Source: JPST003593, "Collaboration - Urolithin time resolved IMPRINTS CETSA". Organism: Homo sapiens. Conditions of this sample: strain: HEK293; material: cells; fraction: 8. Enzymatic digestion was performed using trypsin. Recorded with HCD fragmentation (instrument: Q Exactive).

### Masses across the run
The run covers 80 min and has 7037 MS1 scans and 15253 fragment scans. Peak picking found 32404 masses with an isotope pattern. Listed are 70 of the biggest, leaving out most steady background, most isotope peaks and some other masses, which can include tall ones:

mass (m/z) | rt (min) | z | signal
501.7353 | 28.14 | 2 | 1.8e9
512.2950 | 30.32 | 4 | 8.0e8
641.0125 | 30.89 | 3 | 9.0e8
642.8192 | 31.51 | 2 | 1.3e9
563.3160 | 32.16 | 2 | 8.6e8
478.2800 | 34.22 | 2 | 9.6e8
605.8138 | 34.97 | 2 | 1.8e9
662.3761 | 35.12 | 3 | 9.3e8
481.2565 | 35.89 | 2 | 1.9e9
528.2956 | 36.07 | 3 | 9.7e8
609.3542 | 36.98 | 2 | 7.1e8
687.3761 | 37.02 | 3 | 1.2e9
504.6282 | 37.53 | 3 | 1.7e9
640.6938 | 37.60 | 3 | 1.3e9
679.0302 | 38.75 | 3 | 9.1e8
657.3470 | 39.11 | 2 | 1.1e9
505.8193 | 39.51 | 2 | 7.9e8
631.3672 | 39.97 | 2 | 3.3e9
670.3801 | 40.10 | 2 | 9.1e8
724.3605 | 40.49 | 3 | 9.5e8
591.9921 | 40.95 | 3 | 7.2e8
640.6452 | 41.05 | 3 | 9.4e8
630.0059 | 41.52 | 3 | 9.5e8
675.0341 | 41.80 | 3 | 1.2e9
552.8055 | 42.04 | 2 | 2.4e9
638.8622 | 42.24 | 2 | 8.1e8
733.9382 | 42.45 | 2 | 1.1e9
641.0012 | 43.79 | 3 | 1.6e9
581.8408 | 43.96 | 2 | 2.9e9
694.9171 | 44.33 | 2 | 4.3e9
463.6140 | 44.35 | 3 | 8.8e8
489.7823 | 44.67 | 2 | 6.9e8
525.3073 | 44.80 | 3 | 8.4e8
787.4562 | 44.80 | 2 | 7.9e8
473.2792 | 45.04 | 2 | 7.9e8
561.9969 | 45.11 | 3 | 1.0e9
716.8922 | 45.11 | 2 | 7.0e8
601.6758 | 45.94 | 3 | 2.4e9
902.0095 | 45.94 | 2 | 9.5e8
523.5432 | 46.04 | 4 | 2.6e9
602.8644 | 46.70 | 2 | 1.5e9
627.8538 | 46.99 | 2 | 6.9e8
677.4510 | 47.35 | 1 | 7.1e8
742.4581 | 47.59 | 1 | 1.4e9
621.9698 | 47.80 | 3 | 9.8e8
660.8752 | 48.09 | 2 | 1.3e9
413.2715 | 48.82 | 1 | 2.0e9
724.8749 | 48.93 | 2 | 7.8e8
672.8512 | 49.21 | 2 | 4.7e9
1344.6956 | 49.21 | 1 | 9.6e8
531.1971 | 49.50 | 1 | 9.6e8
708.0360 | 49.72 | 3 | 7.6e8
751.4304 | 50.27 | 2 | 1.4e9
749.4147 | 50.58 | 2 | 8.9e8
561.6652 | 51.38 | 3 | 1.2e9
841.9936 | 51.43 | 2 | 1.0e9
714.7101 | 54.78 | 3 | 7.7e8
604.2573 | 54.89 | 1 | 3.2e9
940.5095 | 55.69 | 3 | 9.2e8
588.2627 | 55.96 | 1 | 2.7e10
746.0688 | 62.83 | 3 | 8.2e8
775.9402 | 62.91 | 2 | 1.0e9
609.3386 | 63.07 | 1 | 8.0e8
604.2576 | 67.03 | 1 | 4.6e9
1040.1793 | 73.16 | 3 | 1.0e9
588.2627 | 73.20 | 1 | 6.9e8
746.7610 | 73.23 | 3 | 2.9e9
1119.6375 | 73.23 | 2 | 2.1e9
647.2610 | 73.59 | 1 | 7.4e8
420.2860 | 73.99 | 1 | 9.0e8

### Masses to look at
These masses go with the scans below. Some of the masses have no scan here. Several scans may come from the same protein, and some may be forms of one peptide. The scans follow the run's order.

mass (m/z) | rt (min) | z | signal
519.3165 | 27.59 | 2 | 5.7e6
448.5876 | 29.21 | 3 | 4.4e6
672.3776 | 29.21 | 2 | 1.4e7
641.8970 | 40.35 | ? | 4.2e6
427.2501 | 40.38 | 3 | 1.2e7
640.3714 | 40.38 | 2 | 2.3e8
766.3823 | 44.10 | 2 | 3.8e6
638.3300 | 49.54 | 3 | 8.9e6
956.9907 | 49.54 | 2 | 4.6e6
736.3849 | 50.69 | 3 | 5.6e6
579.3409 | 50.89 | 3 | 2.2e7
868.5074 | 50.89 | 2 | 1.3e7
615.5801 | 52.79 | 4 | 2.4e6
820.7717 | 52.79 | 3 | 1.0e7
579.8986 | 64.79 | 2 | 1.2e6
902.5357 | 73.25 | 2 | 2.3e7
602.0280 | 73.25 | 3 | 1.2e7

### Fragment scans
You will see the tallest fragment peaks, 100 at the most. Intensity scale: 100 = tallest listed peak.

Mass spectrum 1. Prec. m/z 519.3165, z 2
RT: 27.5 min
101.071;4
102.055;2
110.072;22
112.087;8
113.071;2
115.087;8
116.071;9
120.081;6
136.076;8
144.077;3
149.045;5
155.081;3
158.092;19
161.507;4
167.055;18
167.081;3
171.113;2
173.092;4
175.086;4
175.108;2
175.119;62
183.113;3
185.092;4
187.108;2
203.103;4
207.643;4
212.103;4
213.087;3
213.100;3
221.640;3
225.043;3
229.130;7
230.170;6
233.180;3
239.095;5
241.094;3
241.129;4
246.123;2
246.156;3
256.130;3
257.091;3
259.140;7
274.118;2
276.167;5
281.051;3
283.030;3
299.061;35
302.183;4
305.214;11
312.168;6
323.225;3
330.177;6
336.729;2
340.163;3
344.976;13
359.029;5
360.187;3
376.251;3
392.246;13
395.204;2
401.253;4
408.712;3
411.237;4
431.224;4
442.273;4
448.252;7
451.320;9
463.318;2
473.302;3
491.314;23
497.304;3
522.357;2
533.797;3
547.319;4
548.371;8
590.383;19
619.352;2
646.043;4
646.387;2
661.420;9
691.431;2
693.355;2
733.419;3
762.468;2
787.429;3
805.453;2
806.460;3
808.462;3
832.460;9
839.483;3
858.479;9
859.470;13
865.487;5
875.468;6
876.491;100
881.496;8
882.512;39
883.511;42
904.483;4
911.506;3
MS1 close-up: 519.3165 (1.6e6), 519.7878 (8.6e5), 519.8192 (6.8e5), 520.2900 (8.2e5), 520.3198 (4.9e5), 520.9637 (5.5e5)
Peak assignments: 175.119 y(1) | 276.167 y(2) | 448.252 y(4) | 547.319 y(5) | 646.387 y(6) | 392.246 b(1) | 491.314 b(2) | 590.383 b(3) | 661.420 b(4) | 762.468 b(5) | 158.092 y(1)-NH3 | 259.140 y(2)-NH3 | 360.187 y(3)-NH3 | 431.224 y(4)-NH3 | 473.302 b(2)-H2O | 463.318 a(2) | 112.087 immonium R-NH3 | 305.214 cleaved tag
Best match: (+304.21)-SVVATTR
Certainty: confident, 98%

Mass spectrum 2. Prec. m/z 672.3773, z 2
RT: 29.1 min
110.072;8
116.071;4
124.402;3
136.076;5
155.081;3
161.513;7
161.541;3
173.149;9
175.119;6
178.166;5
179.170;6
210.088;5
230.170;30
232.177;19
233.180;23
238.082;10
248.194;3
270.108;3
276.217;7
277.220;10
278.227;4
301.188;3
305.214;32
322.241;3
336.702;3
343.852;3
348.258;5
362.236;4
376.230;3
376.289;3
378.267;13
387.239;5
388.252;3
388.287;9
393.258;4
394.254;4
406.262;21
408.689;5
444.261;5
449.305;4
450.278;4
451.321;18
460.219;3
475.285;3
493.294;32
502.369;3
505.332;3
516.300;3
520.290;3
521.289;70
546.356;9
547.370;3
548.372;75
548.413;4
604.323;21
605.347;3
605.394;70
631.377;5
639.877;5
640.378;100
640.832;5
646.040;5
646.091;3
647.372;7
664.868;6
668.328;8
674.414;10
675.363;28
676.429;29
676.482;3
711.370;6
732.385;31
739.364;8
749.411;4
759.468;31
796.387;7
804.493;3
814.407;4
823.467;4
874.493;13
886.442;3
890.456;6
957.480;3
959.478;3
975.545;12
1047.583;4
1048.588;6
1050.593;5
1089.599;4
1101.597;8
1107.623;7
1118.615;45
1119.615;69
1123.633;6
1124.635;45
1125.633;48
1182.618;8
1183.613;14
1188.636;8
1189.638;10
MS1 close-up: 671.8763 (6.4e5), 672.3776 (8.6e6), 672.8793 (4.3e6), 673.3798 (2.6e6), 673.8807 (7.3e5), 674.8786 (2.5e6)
Peak assignments: 451.321 y(1) | 548.372 y(2) | 605.394 y(3) | 676.429 y(4) | 823.467 y(5) | 406.262 b(1) | 521.289 b(2) | 668.328 b(3) | 739.364 b(4) | 796.387 b(5) | 759.468 y(5)-CH4SO | 874.493 y(6)-CH4SO | 604.323 b(3)-CH4SO | 675.363 b(4)-CH4SO | 732.385 b(5)-CH4SO | 378.267 a(1) | 493.294 a(2) | 711.370 a(4) | 640.378 precursor-CH4SO^2+ | 305.214 cleaved tag
Best match: (+304.21)-TDM(+15.99)AGPK(+304.21)
Certainty: confident, 99%

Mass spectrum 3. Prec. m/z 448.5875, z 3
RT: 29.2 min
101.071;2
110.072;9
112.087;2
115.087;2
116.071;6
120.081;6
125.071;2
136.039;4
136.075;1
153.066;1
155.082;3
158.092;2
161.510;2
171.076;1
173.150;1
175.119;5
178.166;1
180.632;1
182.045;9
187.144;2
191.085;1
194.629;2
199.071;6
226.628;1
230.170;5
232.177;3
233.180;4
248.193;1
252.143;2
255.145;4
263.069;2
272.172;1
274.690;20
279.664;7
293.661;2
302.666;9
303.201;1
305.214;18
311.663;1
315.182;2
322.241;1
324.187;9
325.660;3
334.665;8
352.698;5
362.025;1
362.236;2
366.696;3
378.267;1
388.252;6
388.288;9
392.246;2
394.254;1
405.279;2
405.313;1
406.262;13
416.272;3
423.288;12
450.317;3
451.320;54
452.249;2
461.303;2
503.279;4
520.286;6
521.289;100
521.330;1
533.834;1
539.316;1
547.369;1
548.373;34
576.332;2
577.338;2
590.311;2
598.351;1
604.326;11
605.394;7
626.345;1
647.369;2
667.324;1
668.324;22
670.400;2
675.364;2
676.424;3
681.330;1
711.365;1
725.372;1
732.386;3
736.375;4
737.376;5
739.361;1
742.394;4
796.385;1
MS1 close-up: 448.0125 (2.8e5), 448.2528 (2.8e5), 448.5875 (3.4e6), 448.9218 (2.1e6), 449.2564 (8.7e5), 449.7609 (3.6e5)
The same neutral mass as scan 2, in a different charge state and at about the same time. Recurring here: scan 2's b(1), b(2), b(3), b(4), b(5), y(1), y(2) and y(3).
Peak assignments: 451.320 y(1) | 548.373 y(2) | 274.690 y(2)^2+ | 605.394 y(3) | 303.201 y(3)^2+ | 406.262 b(1) | 521.289 b(2) | 668.324 b(3) | 739.361 b(4) | 796.385 b(5) | 503.279 b(2)-H2O | 604.326 b(3)-CH4SO | 675.364 b(4)-CH4SO | 732.386 b(5)-CH4SO | 378.267 a(1) | 711.365 a(4) | 155.082 internal GP | 263.069 internal DM(+15.99) | 305.214 cleaved tag
Best match: (+304.21)-TDM(+15.99)AGPK(+304.21)
Certainty: confident, 99%

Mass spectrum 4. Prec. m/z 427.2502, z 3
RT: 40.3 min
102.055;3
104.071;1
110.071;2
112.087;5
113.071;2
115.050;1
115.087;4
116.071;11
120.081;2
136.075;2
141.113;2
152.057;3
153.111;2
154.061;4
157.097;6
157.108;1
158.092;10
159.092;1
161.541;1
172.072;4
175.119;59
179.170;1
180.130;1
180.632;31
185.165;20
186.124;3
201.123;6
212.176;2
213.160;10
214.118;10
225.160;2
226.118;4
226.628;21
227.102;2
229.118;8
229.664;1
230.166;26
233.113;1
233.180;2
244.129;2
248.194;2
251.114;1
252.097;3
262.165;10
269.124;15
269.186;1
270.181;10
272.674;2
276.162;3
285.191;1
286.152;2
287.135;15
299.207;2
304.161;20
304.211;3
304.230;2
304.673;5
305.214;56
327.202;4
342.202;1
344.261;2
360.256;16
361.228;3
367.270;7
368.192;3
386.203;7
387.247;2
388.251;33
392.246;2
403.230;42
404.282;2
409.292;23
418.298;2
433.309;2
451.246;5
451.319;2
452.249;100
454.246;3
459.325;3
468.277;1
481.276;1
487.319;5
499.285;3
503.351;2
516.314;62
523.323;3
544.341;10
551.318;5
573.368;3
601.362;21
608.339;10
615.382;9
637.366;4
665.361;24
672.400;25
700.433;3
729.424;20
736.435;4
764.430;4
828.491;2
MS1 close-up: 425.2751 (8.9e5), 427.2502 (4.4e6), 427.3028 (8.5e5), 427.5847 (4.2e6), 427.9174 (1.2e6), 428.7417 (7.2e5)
Peak assignments: 175.119 y(1) | 304.161 y(2) | 403.230 y(3) | 516.314 y(4) | 615.382 y(5) | 672.400 y(6) | 729.424 y(7) | 828.491 y(8) | 452.249 b(1) | 551.318 b(2) | 608.339 b(3) | 665.361 b(4) | 764.430 b(5) | 157.108 y(1)-H2O | 158.092 y(1)-NH3 | 286.152 y(2)-H2O | 287.135 y(2)-NH3 | 386.203 y(3)-NH3 | 499.285 y(4)-NH3 | 487.319 b(2)-CH4SO | 544.341 b(3)-CH4SO | 601.362 b(4)-CH4SO | 700.433 b(5)-CH4SO | 523.323 a(2) | 637.366 a(4) | 736.435 a(5) | 115.050 internal GG | 157.097 internal VG | 185.165 internal VL-CO | 201.123 internal VE-CO | 213.160 internal VL | 214.118 internal VGG | 229.118 internal VE | 270.181 internal GVL | 327.202 internal GGVL | 342.202 internal LVE | 102.055 immonium E | 112.087 immonium R-NH3 | 305.214 cleaved tag
Best match: (+304.21)-M(+15.99)VGGVLVER
Certainty: confident, 99%

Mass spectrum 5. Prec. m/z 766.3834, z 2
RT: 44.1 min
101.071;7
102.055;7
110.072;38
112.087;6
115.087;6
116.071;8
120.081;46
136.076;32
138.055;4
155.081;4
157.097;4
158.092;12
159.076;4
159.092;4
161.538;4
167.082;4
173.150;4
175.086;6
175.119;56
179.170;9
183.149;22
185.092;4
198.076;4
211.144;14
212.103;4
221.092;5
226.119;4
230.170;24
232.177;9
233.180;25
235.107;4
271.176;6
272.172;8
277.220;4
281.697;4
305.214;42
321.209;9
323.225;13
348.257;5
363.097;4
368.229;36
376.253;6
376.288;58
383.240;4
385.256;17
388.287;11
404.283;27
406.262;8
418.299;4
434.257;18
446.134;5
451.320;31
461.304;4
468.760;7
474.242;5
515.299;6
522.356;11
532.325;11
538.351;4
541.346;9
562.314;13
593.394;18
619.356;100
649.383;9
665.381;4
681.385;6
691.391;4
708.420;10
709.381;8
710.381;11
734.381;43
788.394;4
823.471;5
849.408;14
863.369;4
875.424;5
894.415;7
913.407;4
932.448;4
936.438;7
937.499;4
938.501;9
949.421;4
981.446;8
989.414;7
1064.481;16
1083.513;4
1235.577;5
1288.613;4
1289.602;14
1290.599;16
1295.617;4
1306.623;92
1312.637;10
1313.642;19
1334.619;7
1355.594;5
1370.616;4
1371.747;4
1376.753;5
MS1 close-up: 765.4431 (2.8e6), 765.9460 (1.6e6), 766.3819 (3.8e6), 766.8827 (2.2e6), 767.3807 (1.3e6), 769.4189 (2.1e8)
Peak assignments: 175.119 y(1) | 385.256 y(3) | 532.325 y(4) | 619.356 y(5) | 734.381 y(6) | 894.415 y(7) | 981.446 y(8) | 404.283 b(1) | 913.407 b(5) | 158.092 y(1)-NH3 | 271.176 y(2)-NH3 | 368.229 y(3)-NH3 | 515.299 y(4)-NH3 | 1064.481 y(9)-CH4SO | 849.408 b(5)-CH4SO | 936.438 b(6)-CH4SO | 1083.513 b(7)-CH4SO | 376.288 a(1) | 363.097 internal SC(+57.02)D | 112.087 immonium R-NH3 | 120.081 immonium F | 305.214 cleaved tag
Best match: (+304.21)-VM(+15.99)SC(+57.02)DSFPIR
Certainty: confident, 99%

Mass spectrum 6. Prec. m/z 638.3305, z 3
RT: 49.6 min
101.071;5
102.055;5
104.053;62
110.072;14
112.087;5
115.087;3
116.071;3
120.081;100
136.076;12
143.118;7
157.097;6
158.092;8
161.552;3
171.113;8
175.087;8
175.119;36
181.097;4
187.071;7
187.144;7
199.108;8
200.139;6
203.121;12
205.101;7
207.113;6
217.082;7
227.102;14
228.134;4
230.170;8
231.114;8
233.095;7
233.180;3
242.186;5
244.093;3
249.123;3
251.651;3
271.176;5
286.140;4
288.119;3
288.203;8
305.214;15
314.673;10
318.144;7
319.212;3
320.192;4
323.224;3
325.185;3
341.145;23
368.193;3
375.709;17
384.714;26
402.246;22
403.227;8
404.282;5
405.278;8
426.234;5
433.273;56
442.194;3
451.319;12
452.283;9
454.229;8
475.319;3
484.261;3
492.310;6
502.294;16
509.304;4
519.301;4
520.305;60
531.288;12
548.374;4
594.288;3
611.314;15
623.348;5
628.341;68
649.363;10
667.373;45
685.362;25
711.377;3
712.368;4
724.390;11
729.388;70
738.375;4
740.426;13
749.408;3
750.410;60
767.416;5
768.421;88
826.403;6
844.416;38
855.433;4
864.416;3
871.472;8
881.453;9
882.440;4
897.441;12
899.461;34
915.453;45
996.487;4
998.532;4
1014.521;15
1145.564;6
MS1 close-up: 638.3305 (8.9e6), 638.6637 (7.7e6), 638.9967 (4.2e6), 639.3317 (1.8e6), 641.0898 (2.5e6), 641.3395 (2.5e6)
Peak assignments: 175.119 y(1) | 288.203 y(2) | 402.246 y(3) | 531.288 y(4) | 628.341 y(5) | 314.673 y(5)^2+ | 729.388 y(6) | 844.416 y(7) | 915.453 y(8) | 1014.521 y(9) | 1145.564 y(10) | 433.273 b(1) | 520.305 b(2) | 667.373 b(3) | 768.421 b(4) | 899.461 b(5) | 998.532 b(6) | 158.092 y(1)-NH3 | 271.176 y(2)-NH3 | 611.314 y(5)-NH3 | 711.377 y(6)-H2O | 712.368 y(6)-NH3 | 826.403 y(7)-H2O | 897.441 y(8)-H2O | 502.294 b(2)-H2O | 649.363 b(3)-H2O | 750.410 b(4)-H2O | 881.453 b(5)-H2O | 882.440 b(5)-NH3 | 405.278 a(1) | 492.310 a(2) | 740.426 a(4) | 871.472 a(5) | 143.118 internal VA-CO | 171.113 internal VA | 181.097 internal TP-H2O | 187.071 internal AD | 199.108 internal TP | 200.139 internal NL-CO | 203.121 internal MV-CO | 205.101 internal TM-CO | 217.082 internal DT | 227.102 internal PE | 228.134 internal NL | 231.114 internal MV | 233.095 internal TM | 244.093 internal EN | 249.123 internal FT | 286.140 internal VAD | 288.119 internal ADT | 341.145 internal PEN | 442.194 internal TPEN | 454.229 internal PENL | 101.071 immonium Q | 102.055 immonium E | 104.053 immonium M | 112.087 immonium R-NH3 | 120.081 immonium F | 305.214 cleaved tag
Best match: (+304.21)-QSFTMVADTPENLR
Certainty: confident, 99%

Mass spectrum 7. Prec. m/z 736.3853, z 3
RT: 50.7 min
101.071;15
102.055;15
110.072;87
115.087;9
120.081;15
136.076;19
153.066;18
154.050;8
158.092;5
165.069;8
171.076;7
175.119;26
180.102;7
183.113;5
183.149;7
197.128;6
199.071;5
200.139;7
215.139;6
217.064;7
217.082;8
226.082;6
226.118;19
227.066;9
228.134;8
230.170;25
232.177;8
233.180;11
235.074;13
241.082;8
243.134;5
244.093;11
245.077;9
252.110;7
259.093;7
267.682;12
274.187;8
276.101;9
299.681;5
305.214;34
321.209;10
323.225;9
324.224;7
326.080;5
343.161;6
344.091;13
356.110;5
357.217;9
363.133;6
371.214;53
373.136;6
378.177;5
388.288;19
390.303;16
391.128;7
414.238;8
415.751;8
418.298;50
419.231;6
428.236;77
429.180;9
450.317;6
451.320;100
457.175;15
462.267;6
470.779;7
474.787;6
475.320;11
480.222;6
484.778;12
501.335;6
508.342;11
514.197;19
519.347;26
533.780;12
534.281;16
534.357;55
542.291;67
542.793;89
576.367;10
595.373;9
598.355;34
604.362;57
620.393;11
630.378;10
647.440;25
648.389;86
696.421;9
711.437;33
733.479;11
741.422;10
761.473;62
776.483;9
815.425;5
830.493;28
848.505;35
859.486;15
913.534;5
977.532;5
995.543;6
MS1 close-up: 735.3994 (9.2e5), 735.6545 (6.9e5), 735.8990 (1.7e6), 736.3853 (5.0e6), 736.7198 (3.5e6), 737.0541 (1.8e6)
Peak assignments: 451.320 y(1) | 598.355 y(2) | 299.681 y(2)^2+ | 711.437 y(3) | 418.298 b(1) | 519.347 b(2) | 648.389 b(3) | 761.473 b(4) | 848.505 b(5) | 995.543 b(6) | 534.357 y(2)-CH4SO | 267.682 y(2)-CH4SO^2+ | 647.440 y(3)-CH4SO | 776.483 y(4)-CH4SO | 501.335 b(2)-H2O | 630.378 b(3)-H2O | 830.493 b(5)-H2O | 977.532 b(6)-H2O | 390.303 a(1) | 620.393 a(3) | 733.479 a(4) | 363.133 internal SM(+15.99)Q | 373.136 internal QDE | 391.128 internal M(+15.99)QD | 101.071 immonium Q | 102.055 immonium E | 305.214 cleaved tag
Best match: (+304.21)-LTELSM(+15.99)QDEELM(+15.99)K(+304.21)
Certainty: confident, 99%

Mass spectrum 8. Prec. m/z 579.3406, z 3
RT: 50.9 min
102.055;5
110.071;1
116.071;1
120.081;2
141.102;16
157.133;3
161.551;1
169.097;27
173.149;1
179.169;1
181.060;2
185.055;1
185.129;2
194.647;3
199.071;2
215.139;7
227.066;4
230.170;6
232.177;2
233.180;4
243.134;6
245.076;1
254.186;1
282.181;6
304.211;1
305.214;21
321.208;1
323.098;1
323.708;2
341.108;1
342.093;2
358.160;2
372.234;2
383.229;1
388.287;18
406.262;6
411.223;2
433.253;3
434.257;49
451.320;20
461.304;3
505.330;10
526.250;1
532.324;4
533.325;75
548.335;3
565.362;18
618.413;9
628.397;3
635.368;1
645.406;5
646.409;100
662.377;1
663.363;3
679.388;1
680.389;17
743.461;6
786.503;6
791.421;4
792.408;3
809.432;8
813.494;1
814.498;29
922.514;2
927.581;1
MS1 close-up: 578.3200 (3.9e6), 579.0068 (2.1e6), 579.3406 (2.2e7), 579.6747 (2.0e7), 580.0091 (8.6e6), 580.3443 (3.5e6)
Peak assignments: 451.320 y(1) | 565.362 y(2) | 680.389 y(3) | 809.432 y(4) | 922.514 y(5) | 434.257 b(1) | 533.325 b(2) | 646.409 b(3) | 743.461 b(4) | 814.498 b(5) | 927.581 b(6) | 548.335 y(2)-NH3 | 662.377 y(3)-H2O | 663.363 y(3)-NH3 | 791.421 y(4)-H2O | 792.408 y(4)-NH3 | 628.397 b(3)-H2O | 406.262 a(1) | 505.330 a(2) | 618.413 a(3) | 786.503 a(5) | 141.102 internal PA-CO | 157.133 internal AL-CO | 169.097 internal PA | 185.129 internal AL | 215.139 internal LE-CO | 227.066 internal EN(+0.98)-H2O | 243.134 internal LE | 245.076 internal EN(+0.98) | 282.181 internal LPA | 358.160 internal LEN(+0.98) | 411.223 internal PALE | 526.250 internal PALEN(+0.98) | 102.055 immonium E | 305.214 cleaved tag
Best match: (+304.21)-EVLPALEN(+0.98)NK(+304.21)
Certainty: confident, 98%

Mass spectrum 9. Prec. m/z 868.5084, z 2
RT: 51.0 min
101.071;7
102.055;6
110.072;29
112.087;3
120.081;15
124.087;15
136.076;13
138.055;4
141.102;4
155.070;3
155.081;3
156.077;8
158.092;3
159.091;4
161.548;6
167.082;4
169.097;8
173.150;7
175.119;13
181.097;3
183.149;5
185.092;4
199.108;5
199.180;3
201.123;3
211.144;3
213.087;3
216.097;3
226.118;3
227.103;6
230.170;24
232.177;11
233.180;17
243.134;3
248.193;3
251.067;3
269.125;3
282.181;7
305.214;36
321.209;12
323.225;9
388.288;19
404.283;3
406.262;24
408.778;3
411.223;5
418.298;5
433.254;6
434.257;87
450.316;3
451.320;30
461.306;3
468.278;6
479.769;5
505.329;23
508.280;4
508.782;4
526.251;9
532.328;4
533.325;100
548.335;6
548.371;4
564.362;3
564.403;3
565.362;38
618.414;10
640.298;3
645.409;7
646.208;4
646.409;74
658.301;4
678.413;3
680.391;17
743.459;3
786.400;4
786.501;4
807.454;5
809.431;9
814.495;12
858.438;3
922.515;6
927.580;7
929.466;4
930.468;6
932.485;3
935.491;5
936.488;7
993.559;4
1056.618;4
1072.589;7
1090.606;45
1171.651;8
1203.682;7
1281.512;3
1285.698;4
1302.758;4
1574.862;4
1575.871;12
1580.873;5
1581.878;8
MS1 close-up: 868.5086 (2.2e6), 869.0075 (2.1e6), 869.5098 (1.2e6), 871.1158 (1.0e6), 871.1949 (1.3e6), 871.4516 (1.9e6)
The same neutral mass as scan 8, in a different charge state and at about the same time. Shared peaks include scan 8's b(4), b(5), b(6), y(1), y(2), y(3), y(4) and y(5).
Peak assignments: 451.320 y(1) | 565.362 y(2) | 680.391 y(3) | 809.431 y(4) | 922.515 y(5) | 993.559 y(6) | 1090.606 y(7) | 1203.682 y(8) | 1302.758 y(9) | 434.257 b(1) | 533.325 b(2) | 646.409 b(3) | 743.459 b(4) | 814.495 b(5) | 927.580 b(6) | 1056.618 b(7) | 1171.651 b(8) | 1285.698 b(9) | 548.335 y(2)-NH3 | 1072.589 y(7)-H2O | 406.262 a(1) | 505.329 a(2) | 618.414 a(3) | 786.501 a(5) | 141.102 internal PA-CO | 169.097 internal PA | 183.149 internal LP-CO | 211.144 internal LP | 243.134 internal LE | 282.181 internal LPA | 411.223 internal PALE | 526.251 internal PALEN(+0.98) | 640.298 internal PALEN(+0.98)N | 102.055 immonium E | 305.214 cleaved tag
Best match: (+304.21)-EVLPALEN(+0.98)NK(+304.21)
Certainty: confident, 99%

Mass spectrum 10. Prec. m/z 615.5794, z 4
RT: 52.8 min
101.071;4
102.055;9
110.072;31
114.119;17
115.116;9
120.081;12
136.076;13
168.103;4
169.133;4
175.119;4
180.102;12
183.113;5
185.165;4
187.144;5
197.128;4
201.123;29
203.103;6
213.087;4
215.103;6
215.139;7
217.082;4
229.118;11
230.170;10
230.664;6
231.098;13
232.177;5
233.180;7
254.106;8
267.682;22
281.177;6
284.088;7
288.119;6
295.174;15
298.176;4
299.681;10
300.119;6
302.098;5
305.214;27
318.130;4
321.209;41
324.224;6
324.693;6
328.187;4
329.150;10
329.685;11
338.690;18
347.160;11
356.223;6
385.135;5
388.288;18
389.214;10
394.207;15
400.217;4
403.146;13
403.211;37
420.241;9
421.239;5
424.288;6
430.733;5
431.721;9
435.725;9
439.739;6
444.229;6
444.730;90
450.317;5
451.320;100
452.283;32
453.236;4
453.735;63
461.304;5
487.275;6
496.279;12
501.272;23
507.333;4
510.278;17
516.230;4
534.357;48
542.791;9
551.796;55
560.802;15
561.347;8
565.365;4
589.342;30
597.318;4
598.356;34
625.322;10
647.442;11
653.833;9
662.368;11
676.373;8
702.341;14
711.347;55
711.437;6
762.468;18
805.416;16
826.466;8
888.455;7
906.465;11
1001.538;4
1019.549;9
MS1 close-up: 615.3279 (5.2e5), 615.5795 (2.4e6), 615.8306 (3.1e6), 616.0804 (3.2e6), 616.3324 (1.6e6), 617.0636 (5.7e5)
Peak assignments: 451.320 y(1) | 598.356 y(2) | 299.681 y(2)^2+ | 711.437 y(3) | 356.223 y(3)^2+ | 826.466 y(4) | 452.283 b(1) | 589.342 b(2) | 295.174 b(2)^2+ | 676.373 b(3) | 338.690 b(3)^2+ | 805.416 b(4) | 403.211 b(4)^2+ | 906.465 b(5) | 453.735 b(5)^2+ | 1019.549 b(6) | 510.278 b(6)^2+ | 560.802 b(7)^2+ | 625.322 b(8)^2+ | 653.833 b(9)^2+ | 711.347 b(10)^2+ | 534.357 y(2)-CH4SO | 267.682 y(2)-CH4SO^2+ | 647.442 y(3)-CH4SO | 324.224 y(3)-CH4SO^2+ | 762.468 y(4)-CH4SO | 597.318 y(8)-NH3^2+ | 329.685 b(3)-H2O^2+ | 394.207 b(4)-H2O^2+ | 888.455 b(5)-H2O | 444.730 b(5)-H2O^2+ | 1001.538 b(6)-H2O | 501.272 b(6)-H2O^2+ | 551.796 b(7)-H2O^2+ | 702.341 b(10)-H2O^2+ | 424.288 a(1) | 561.347 a(2) | 187.144 internal TL-CO | 197.128 internal TL-H2O | 201.123 internal DL-CO | 203.103 internal ET-CO | 213.087 internal ET-H2O | 215.103 internal VD | 215.139 internal TL | 217.082 internal SE | 229.118 internal DL | 231.098 internal ET | 284.088 internal EGD-H2O | 288.119 internal TEG | 300.119 internal SET-H2O | 302.098 internal EGD | 318.130 internal SET | 328.187 internal DLV | 403.146 internal TEGD | 102.055 immonium E | 110.072 immonium H | 120.081 immonium F | 305.214 cleaved tag
Best match: (+304.21)-FHSETLTEGDLVDLM(+15.99)K(+304.21)
Certainty: confident, 99%

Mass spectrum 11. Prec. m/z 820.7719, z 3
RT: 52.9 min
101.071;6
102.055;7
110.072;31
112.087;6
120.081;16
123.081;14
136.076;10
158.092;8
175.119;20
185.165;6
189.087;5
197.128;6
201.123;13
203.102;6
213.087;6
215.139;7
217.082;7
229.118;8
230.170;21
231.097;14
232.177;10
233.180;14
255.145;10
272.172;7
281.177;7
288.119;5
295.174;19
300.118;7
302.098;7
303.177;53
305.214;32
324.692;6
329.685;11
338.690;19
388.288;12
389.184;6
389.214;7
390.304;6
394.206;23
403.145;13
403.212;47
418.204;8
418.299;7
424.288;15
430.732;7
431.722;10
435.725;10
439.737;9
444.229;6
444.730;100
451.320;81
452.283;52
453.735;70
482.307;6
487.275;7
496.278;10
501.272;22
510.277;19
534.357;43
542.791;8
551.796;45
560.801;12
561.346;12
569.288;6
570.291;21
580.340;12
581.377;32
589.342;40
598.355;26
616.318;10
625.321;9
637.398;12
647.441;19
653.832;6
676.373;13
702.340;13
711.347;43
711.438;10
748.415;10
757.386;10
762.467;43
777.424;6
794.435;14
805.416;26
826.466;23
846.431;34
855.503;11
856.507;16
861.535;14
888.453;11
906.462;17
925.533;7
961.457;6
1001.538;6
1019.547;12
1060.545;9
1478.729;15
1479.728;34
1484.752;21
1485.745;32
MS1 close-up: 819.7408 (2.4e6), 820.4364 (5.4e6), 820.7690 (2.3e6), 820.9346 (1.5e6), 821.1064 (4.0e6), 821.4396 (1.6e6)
Peak assignments: 451.320 y(1) | 598.355 y(2) | 711.438 y(3) | 826.466 y(4) | 925.533 y(5) | 777.424 y(11)^2+ | 452.283 b(1) | 589.342 b(2) | 295.174 b(2)^2+ | 676.373 b(3) | 338.690 b(3)^2+ | 805.416 b(4) | 403.212 b(4)^2+ | 906.462 b(5) | 453.735 b(5)^2+ | 1019.547 b(6) | 510.277 b(6)^2+ | 560.801 b(7)^2+ | 625.321 b(8)^2+ | 653.832 b(9)^2+ | 711.347 b(10)^2+ | 534.357 y(2)-CH4SO | 580.340 y(2)-H2O | 647.441 y(3)-CH4SO | 762.467 y(4)-CH4SO | 861.535 y(5)-CH4SO | 329.685 b(3)-H2O^2+ | 394.206 b(4)-H2O^2+ | 888.453 b(5)-H2O | 444.730 b(5)-H2O^2+ | 1001.538 b(6)-H2O | 501.272 b(6)-H2O^2+ | 551.796 b(7)-H2O^2+ | 616.318 b(8)-H2O^2+ | 702.340 b(10)-H2O^2+ | 424.288 a(1) | 561.346 a(2) | 189.087 internal SE-CO | 197.128 internal TL-H2O | 201.123 internal DL-CO | 203.102 internal ET-CO | 213.087 internal ET-H2O | 215.139 internal TL | 217.082 internal SE | 229.118 internal DL | 231.097 internal ET | 288.119 internal TEG | 302.098 internal EGD | 403.145 internal TEGD | 102.055 immonium E | 110.072 immonium H | 120.081 immonium F | 305.214 cleaved tag
Best match: (+304.21)-FHSETLTEGDLVDLM(+15.99)K(+304.21) at M+1
Certainty: confident, 99%

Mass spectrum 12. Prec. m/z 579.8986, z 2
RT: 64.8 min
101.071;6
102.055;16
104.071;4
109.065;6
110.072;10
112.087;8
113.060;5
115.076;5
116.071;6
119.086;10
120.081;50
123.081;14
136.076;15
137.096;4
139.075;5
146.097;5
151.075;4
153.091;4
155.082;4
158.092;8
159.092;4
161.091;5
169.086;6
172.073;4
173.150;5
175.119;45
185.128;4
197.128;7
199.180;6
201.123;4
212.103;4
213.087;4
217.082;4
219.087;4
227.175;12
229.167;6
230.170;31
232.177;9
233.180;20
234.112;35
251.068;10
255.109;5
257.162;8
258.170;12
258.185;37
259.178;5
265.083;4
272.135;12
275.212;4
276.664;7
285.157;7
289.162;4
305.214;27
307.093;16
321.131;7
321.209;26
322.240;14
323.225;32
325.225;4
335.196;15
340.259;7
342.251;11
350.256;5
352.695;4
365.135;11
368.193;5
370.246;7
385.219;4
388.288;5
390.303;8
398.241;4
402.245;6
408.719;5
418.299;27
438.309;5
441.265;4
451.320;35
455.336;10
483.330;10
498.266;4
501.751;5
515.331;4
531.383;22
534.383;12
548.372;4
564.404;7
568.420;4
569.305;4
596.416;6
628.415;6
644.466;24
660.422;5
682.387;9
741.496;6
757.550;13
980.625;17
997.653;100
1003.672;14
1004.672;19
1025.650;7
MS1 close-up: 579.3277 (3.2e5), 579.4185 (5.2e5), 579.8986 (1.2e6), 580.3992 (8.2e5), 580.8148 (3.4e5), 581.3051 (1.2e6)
Peak assignments: 175.119 y(1) | 289.162 y(2) | 402.245 y(3) | 515.331 y(4) | 258.170 y(4)^2+ | 628.415 y(5) | 741.496 y(6) | 418.299 b(1) | 531.383 b(2) | 644.466 b(3) | 757.550 b(4) | 158.092 y(1)-NH3 | 272.135 y(2)-NH3 | 385.219 y(3)-NH3 | 390.303 a(1) | 112.087 immonium R-NH3 | 305.214 cleaved tag
Best match: (+304.21)-ILLLLNR
Certainty: fairly confident, 85%
Other possibilities: (+304.21)-LLLLLNR [doubtful, 10%]
The sequence fits with Ile and with Leu.

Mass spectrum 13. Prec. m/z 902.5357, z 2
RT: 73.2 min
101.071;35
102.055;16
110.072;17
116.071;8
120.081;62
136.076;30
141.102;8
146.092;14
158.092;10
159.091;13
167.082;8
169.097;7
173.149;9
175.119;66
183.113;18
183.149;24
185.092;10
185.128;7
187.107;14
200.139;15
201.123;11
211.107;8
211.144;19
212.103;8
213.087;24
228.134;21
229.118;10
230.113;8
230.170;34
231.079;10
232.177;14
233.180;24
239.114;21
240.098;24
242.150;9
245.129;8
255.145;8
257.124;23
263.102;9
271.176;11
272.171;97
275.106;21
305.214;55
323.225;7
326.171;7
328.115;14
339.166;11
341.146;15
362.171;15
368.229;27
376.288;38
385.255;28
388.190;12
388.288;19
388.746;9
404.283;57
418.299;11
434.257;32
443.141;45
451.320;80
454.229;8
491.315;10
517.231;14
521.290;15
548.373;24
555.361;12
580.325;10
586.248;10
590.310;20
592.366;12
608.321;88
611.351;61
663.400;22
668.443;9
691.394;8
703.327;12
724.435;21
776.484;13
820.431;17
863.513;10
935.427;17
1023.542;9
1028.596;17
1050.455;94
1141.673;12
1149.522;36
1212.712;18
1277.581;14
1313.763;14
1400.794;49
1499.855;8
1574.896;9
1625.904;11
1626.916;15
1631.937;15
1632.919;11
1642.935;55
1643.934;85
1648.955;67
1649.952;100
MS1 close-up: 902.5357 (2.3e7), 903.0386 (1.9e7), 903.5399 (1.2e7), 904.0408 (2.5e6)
Peak assignments: 175.119 y(1) | 385.255 y(3) | 555.361 y(5) | 668.443 y(6) | 1028.596 y(9) | 1141.673 y(10) | 1212.712 y(11) | 1313.763 y(12) | 1400.794 y(13) | 404.283 b(1) | 491.315 b(2) | 592.366 b(3) | 663.400 b(4) | 776.484 b(5) | 863.513 b(6) | 1023.542 b(7) | 158.092 y(1)-NH3 | 271.176 y(2)-NH3 | 368.229 y(3)-NH3 | 376.288 a(1) | 305.214 cleaved tag
Best match: (+304.21)-VSTALSC(+57.02)LLGLPLR
Certainty: confident, 99%

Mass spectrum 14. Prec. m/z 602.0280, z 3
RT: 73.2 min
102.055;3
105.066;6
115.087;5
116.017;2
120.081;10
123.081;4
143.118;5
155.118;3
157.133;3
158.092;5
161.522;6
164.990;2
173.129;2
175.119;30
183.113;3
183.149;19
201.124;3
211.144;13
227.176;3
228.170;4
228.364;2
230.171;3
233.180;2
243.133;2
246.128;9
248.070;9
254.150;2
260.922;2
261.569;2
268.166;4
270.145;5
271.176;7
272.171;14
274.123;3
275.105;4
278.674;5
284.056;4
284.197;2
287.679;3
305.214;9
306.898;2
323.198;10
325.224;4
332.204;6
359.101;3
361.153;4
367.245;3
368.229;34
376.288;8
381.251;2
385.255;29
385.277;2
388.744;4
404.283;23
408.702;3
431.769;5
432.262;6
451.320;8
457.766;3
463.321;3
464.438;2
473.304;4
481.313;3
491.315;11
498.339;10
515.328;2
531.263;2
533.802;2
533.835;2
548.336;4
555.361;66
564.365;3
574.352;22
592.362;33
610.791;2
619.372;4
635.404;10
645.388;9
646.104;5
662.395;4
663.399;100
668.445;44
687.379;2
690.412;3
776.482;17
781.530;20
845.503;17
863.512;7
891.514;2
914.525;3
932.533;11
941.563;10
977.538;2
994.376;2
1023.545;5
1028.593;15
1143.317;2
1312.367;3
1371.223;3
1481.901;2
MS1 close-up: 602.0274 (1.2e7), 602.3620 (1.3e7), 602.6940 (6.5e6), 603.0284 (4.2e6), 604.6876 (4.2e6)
Same neutral mass as scan 13, in a different charge state and at about the same time. Recurring here: that scan's b(5), b(6), b(7), y(1), y(3), y(5), y(6) and y(9).
Peak assignments: 175.119 y(1) | 385.255 y(3) | 498.339 y(4) | 555.361 y(5) | 668.445 y(6) | 781.530 y(7) | 941.563 y(8) | 1028.593 y(9) | 404.283 b(1) | 491.315 b(2) | 592.362 b(3) | 663.399 b(4) | 776.482 b(5) | 863.512 b(6) | 1023.545 b(7) | 158.092 y(1)-NH3 | 271.176 y(2)-NH3 | 367.245 y(3)-H2O | 368.229 y(3)-NH3 | 481.313 y(4)-NH3 | 473.304 b(2)-H2O | 574.352 b(3)-H2O | 645.388 b(4)-H2O | 845.503 b(6)-H2O | 376.288 a(1) | 463.321 a(2) | 564.365 a(3) | 635.404 a(4) | 173.129 internal LS-CO | 183.113 internal LS-H2O | 183.149 internal LP-CO | 201.124 internal LS | 211.144 internal LP | 227.176 internal LL | 246.128 internal C(+57.02)L-CO | 248.070 internal SC(+57.02) | 268.166 internal GLP | 274.123 internal C(+57.02)L | 284.197 internal LLG | 361.153 internal LSC(+57.02) | 381.251 internal LGLP | 305.214 cleaved tag
Best match: (+304.21)-VSTALSC(+57.02)LLGLPLR
Certainty: confident, 99%

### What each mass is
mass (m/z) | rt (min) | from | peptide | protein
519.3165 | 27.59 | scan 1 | (+304.21)-SVVATTR | ZC3HAV1
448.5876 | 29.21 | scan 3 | (+304.21)-TDM(+15.99)AGPK(+304.21) | CBR1
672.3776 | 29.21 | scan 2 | (+304.21)-TDM(+15.99)AGPK(+304.21) | CBR1
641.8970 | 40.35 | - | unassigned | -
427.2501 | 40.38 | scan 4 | (+304.21)-M(+15.99)VGGVLVER | PFDN2
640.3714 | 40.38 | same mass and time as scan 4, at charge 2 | (+304.21)-M(+15.99)VGGVLVER | PFDN2
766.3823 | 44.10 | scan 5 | (+304.21)-VM(+15.99)SC(+57.02)DSFPIR | ZC3HAV1
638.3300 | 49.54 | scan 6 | (+304.21)-QSFTMVADTPENLR | LASP1
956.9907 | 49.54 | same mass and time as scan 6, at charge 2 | (+304.21)-QSFTMVADTPENLR | LASP1
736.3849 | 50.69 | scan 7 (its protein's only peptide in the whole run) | (+304.21)-LTELSM(+15.99)QDEELM(+15.99)K(+304.21) | TIMM10 (rests on one peptide)
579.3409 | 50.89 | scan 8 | (+304.21)-EVLPALEN(+0.98)NK(+304.21) | PFDN2
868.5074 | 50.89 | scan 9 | (+304.21)-EVLPALEN(+0.98)NK(+304.21) | PFDN2
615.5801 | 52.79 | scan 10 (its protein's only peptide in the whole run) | (+304.21)-FHSETLTEGDLVDLM(+15.99)K(+304.21) | CBR3 (rests on one peptide)
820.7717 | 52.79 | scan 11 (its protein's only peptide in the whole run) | (+304.21)-FHSETLTEGDLVDLM(+15.99)K(+304.21) at M+1 | CBR3 (rests on one peptide)
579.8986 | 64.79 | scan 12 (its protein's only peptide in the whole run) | (+304.21)-ILLLLNR | GTF3C1 (or a close relative) (rests on one peptide)
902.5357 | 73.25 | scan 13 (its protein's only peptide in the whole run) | (+304.21)-VSTALSC(+57.02)LLGLPLR | RTCA (rests on one peptide)
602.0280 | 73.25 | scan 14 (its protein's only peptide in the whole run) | (+304.21)-VSTALSC(+57.02)LLGLPLR | RTCA (rests on one peptide)

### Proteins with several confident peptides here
- Scans 1 and 5: 2 peptides of Zinc finger CCCH-type antiviral protein 1 (ZC3HAV1, Q7Z2W4). These scans cover residues 63-69 and 578-587 of its 902 residues.
- Scans 4, 8 and 9: 2 peptides of Prefoldin subunit 2 (PFDN2, Q9UHV9). These scans cover residues 73-81 and 85-94 of its 154 residues.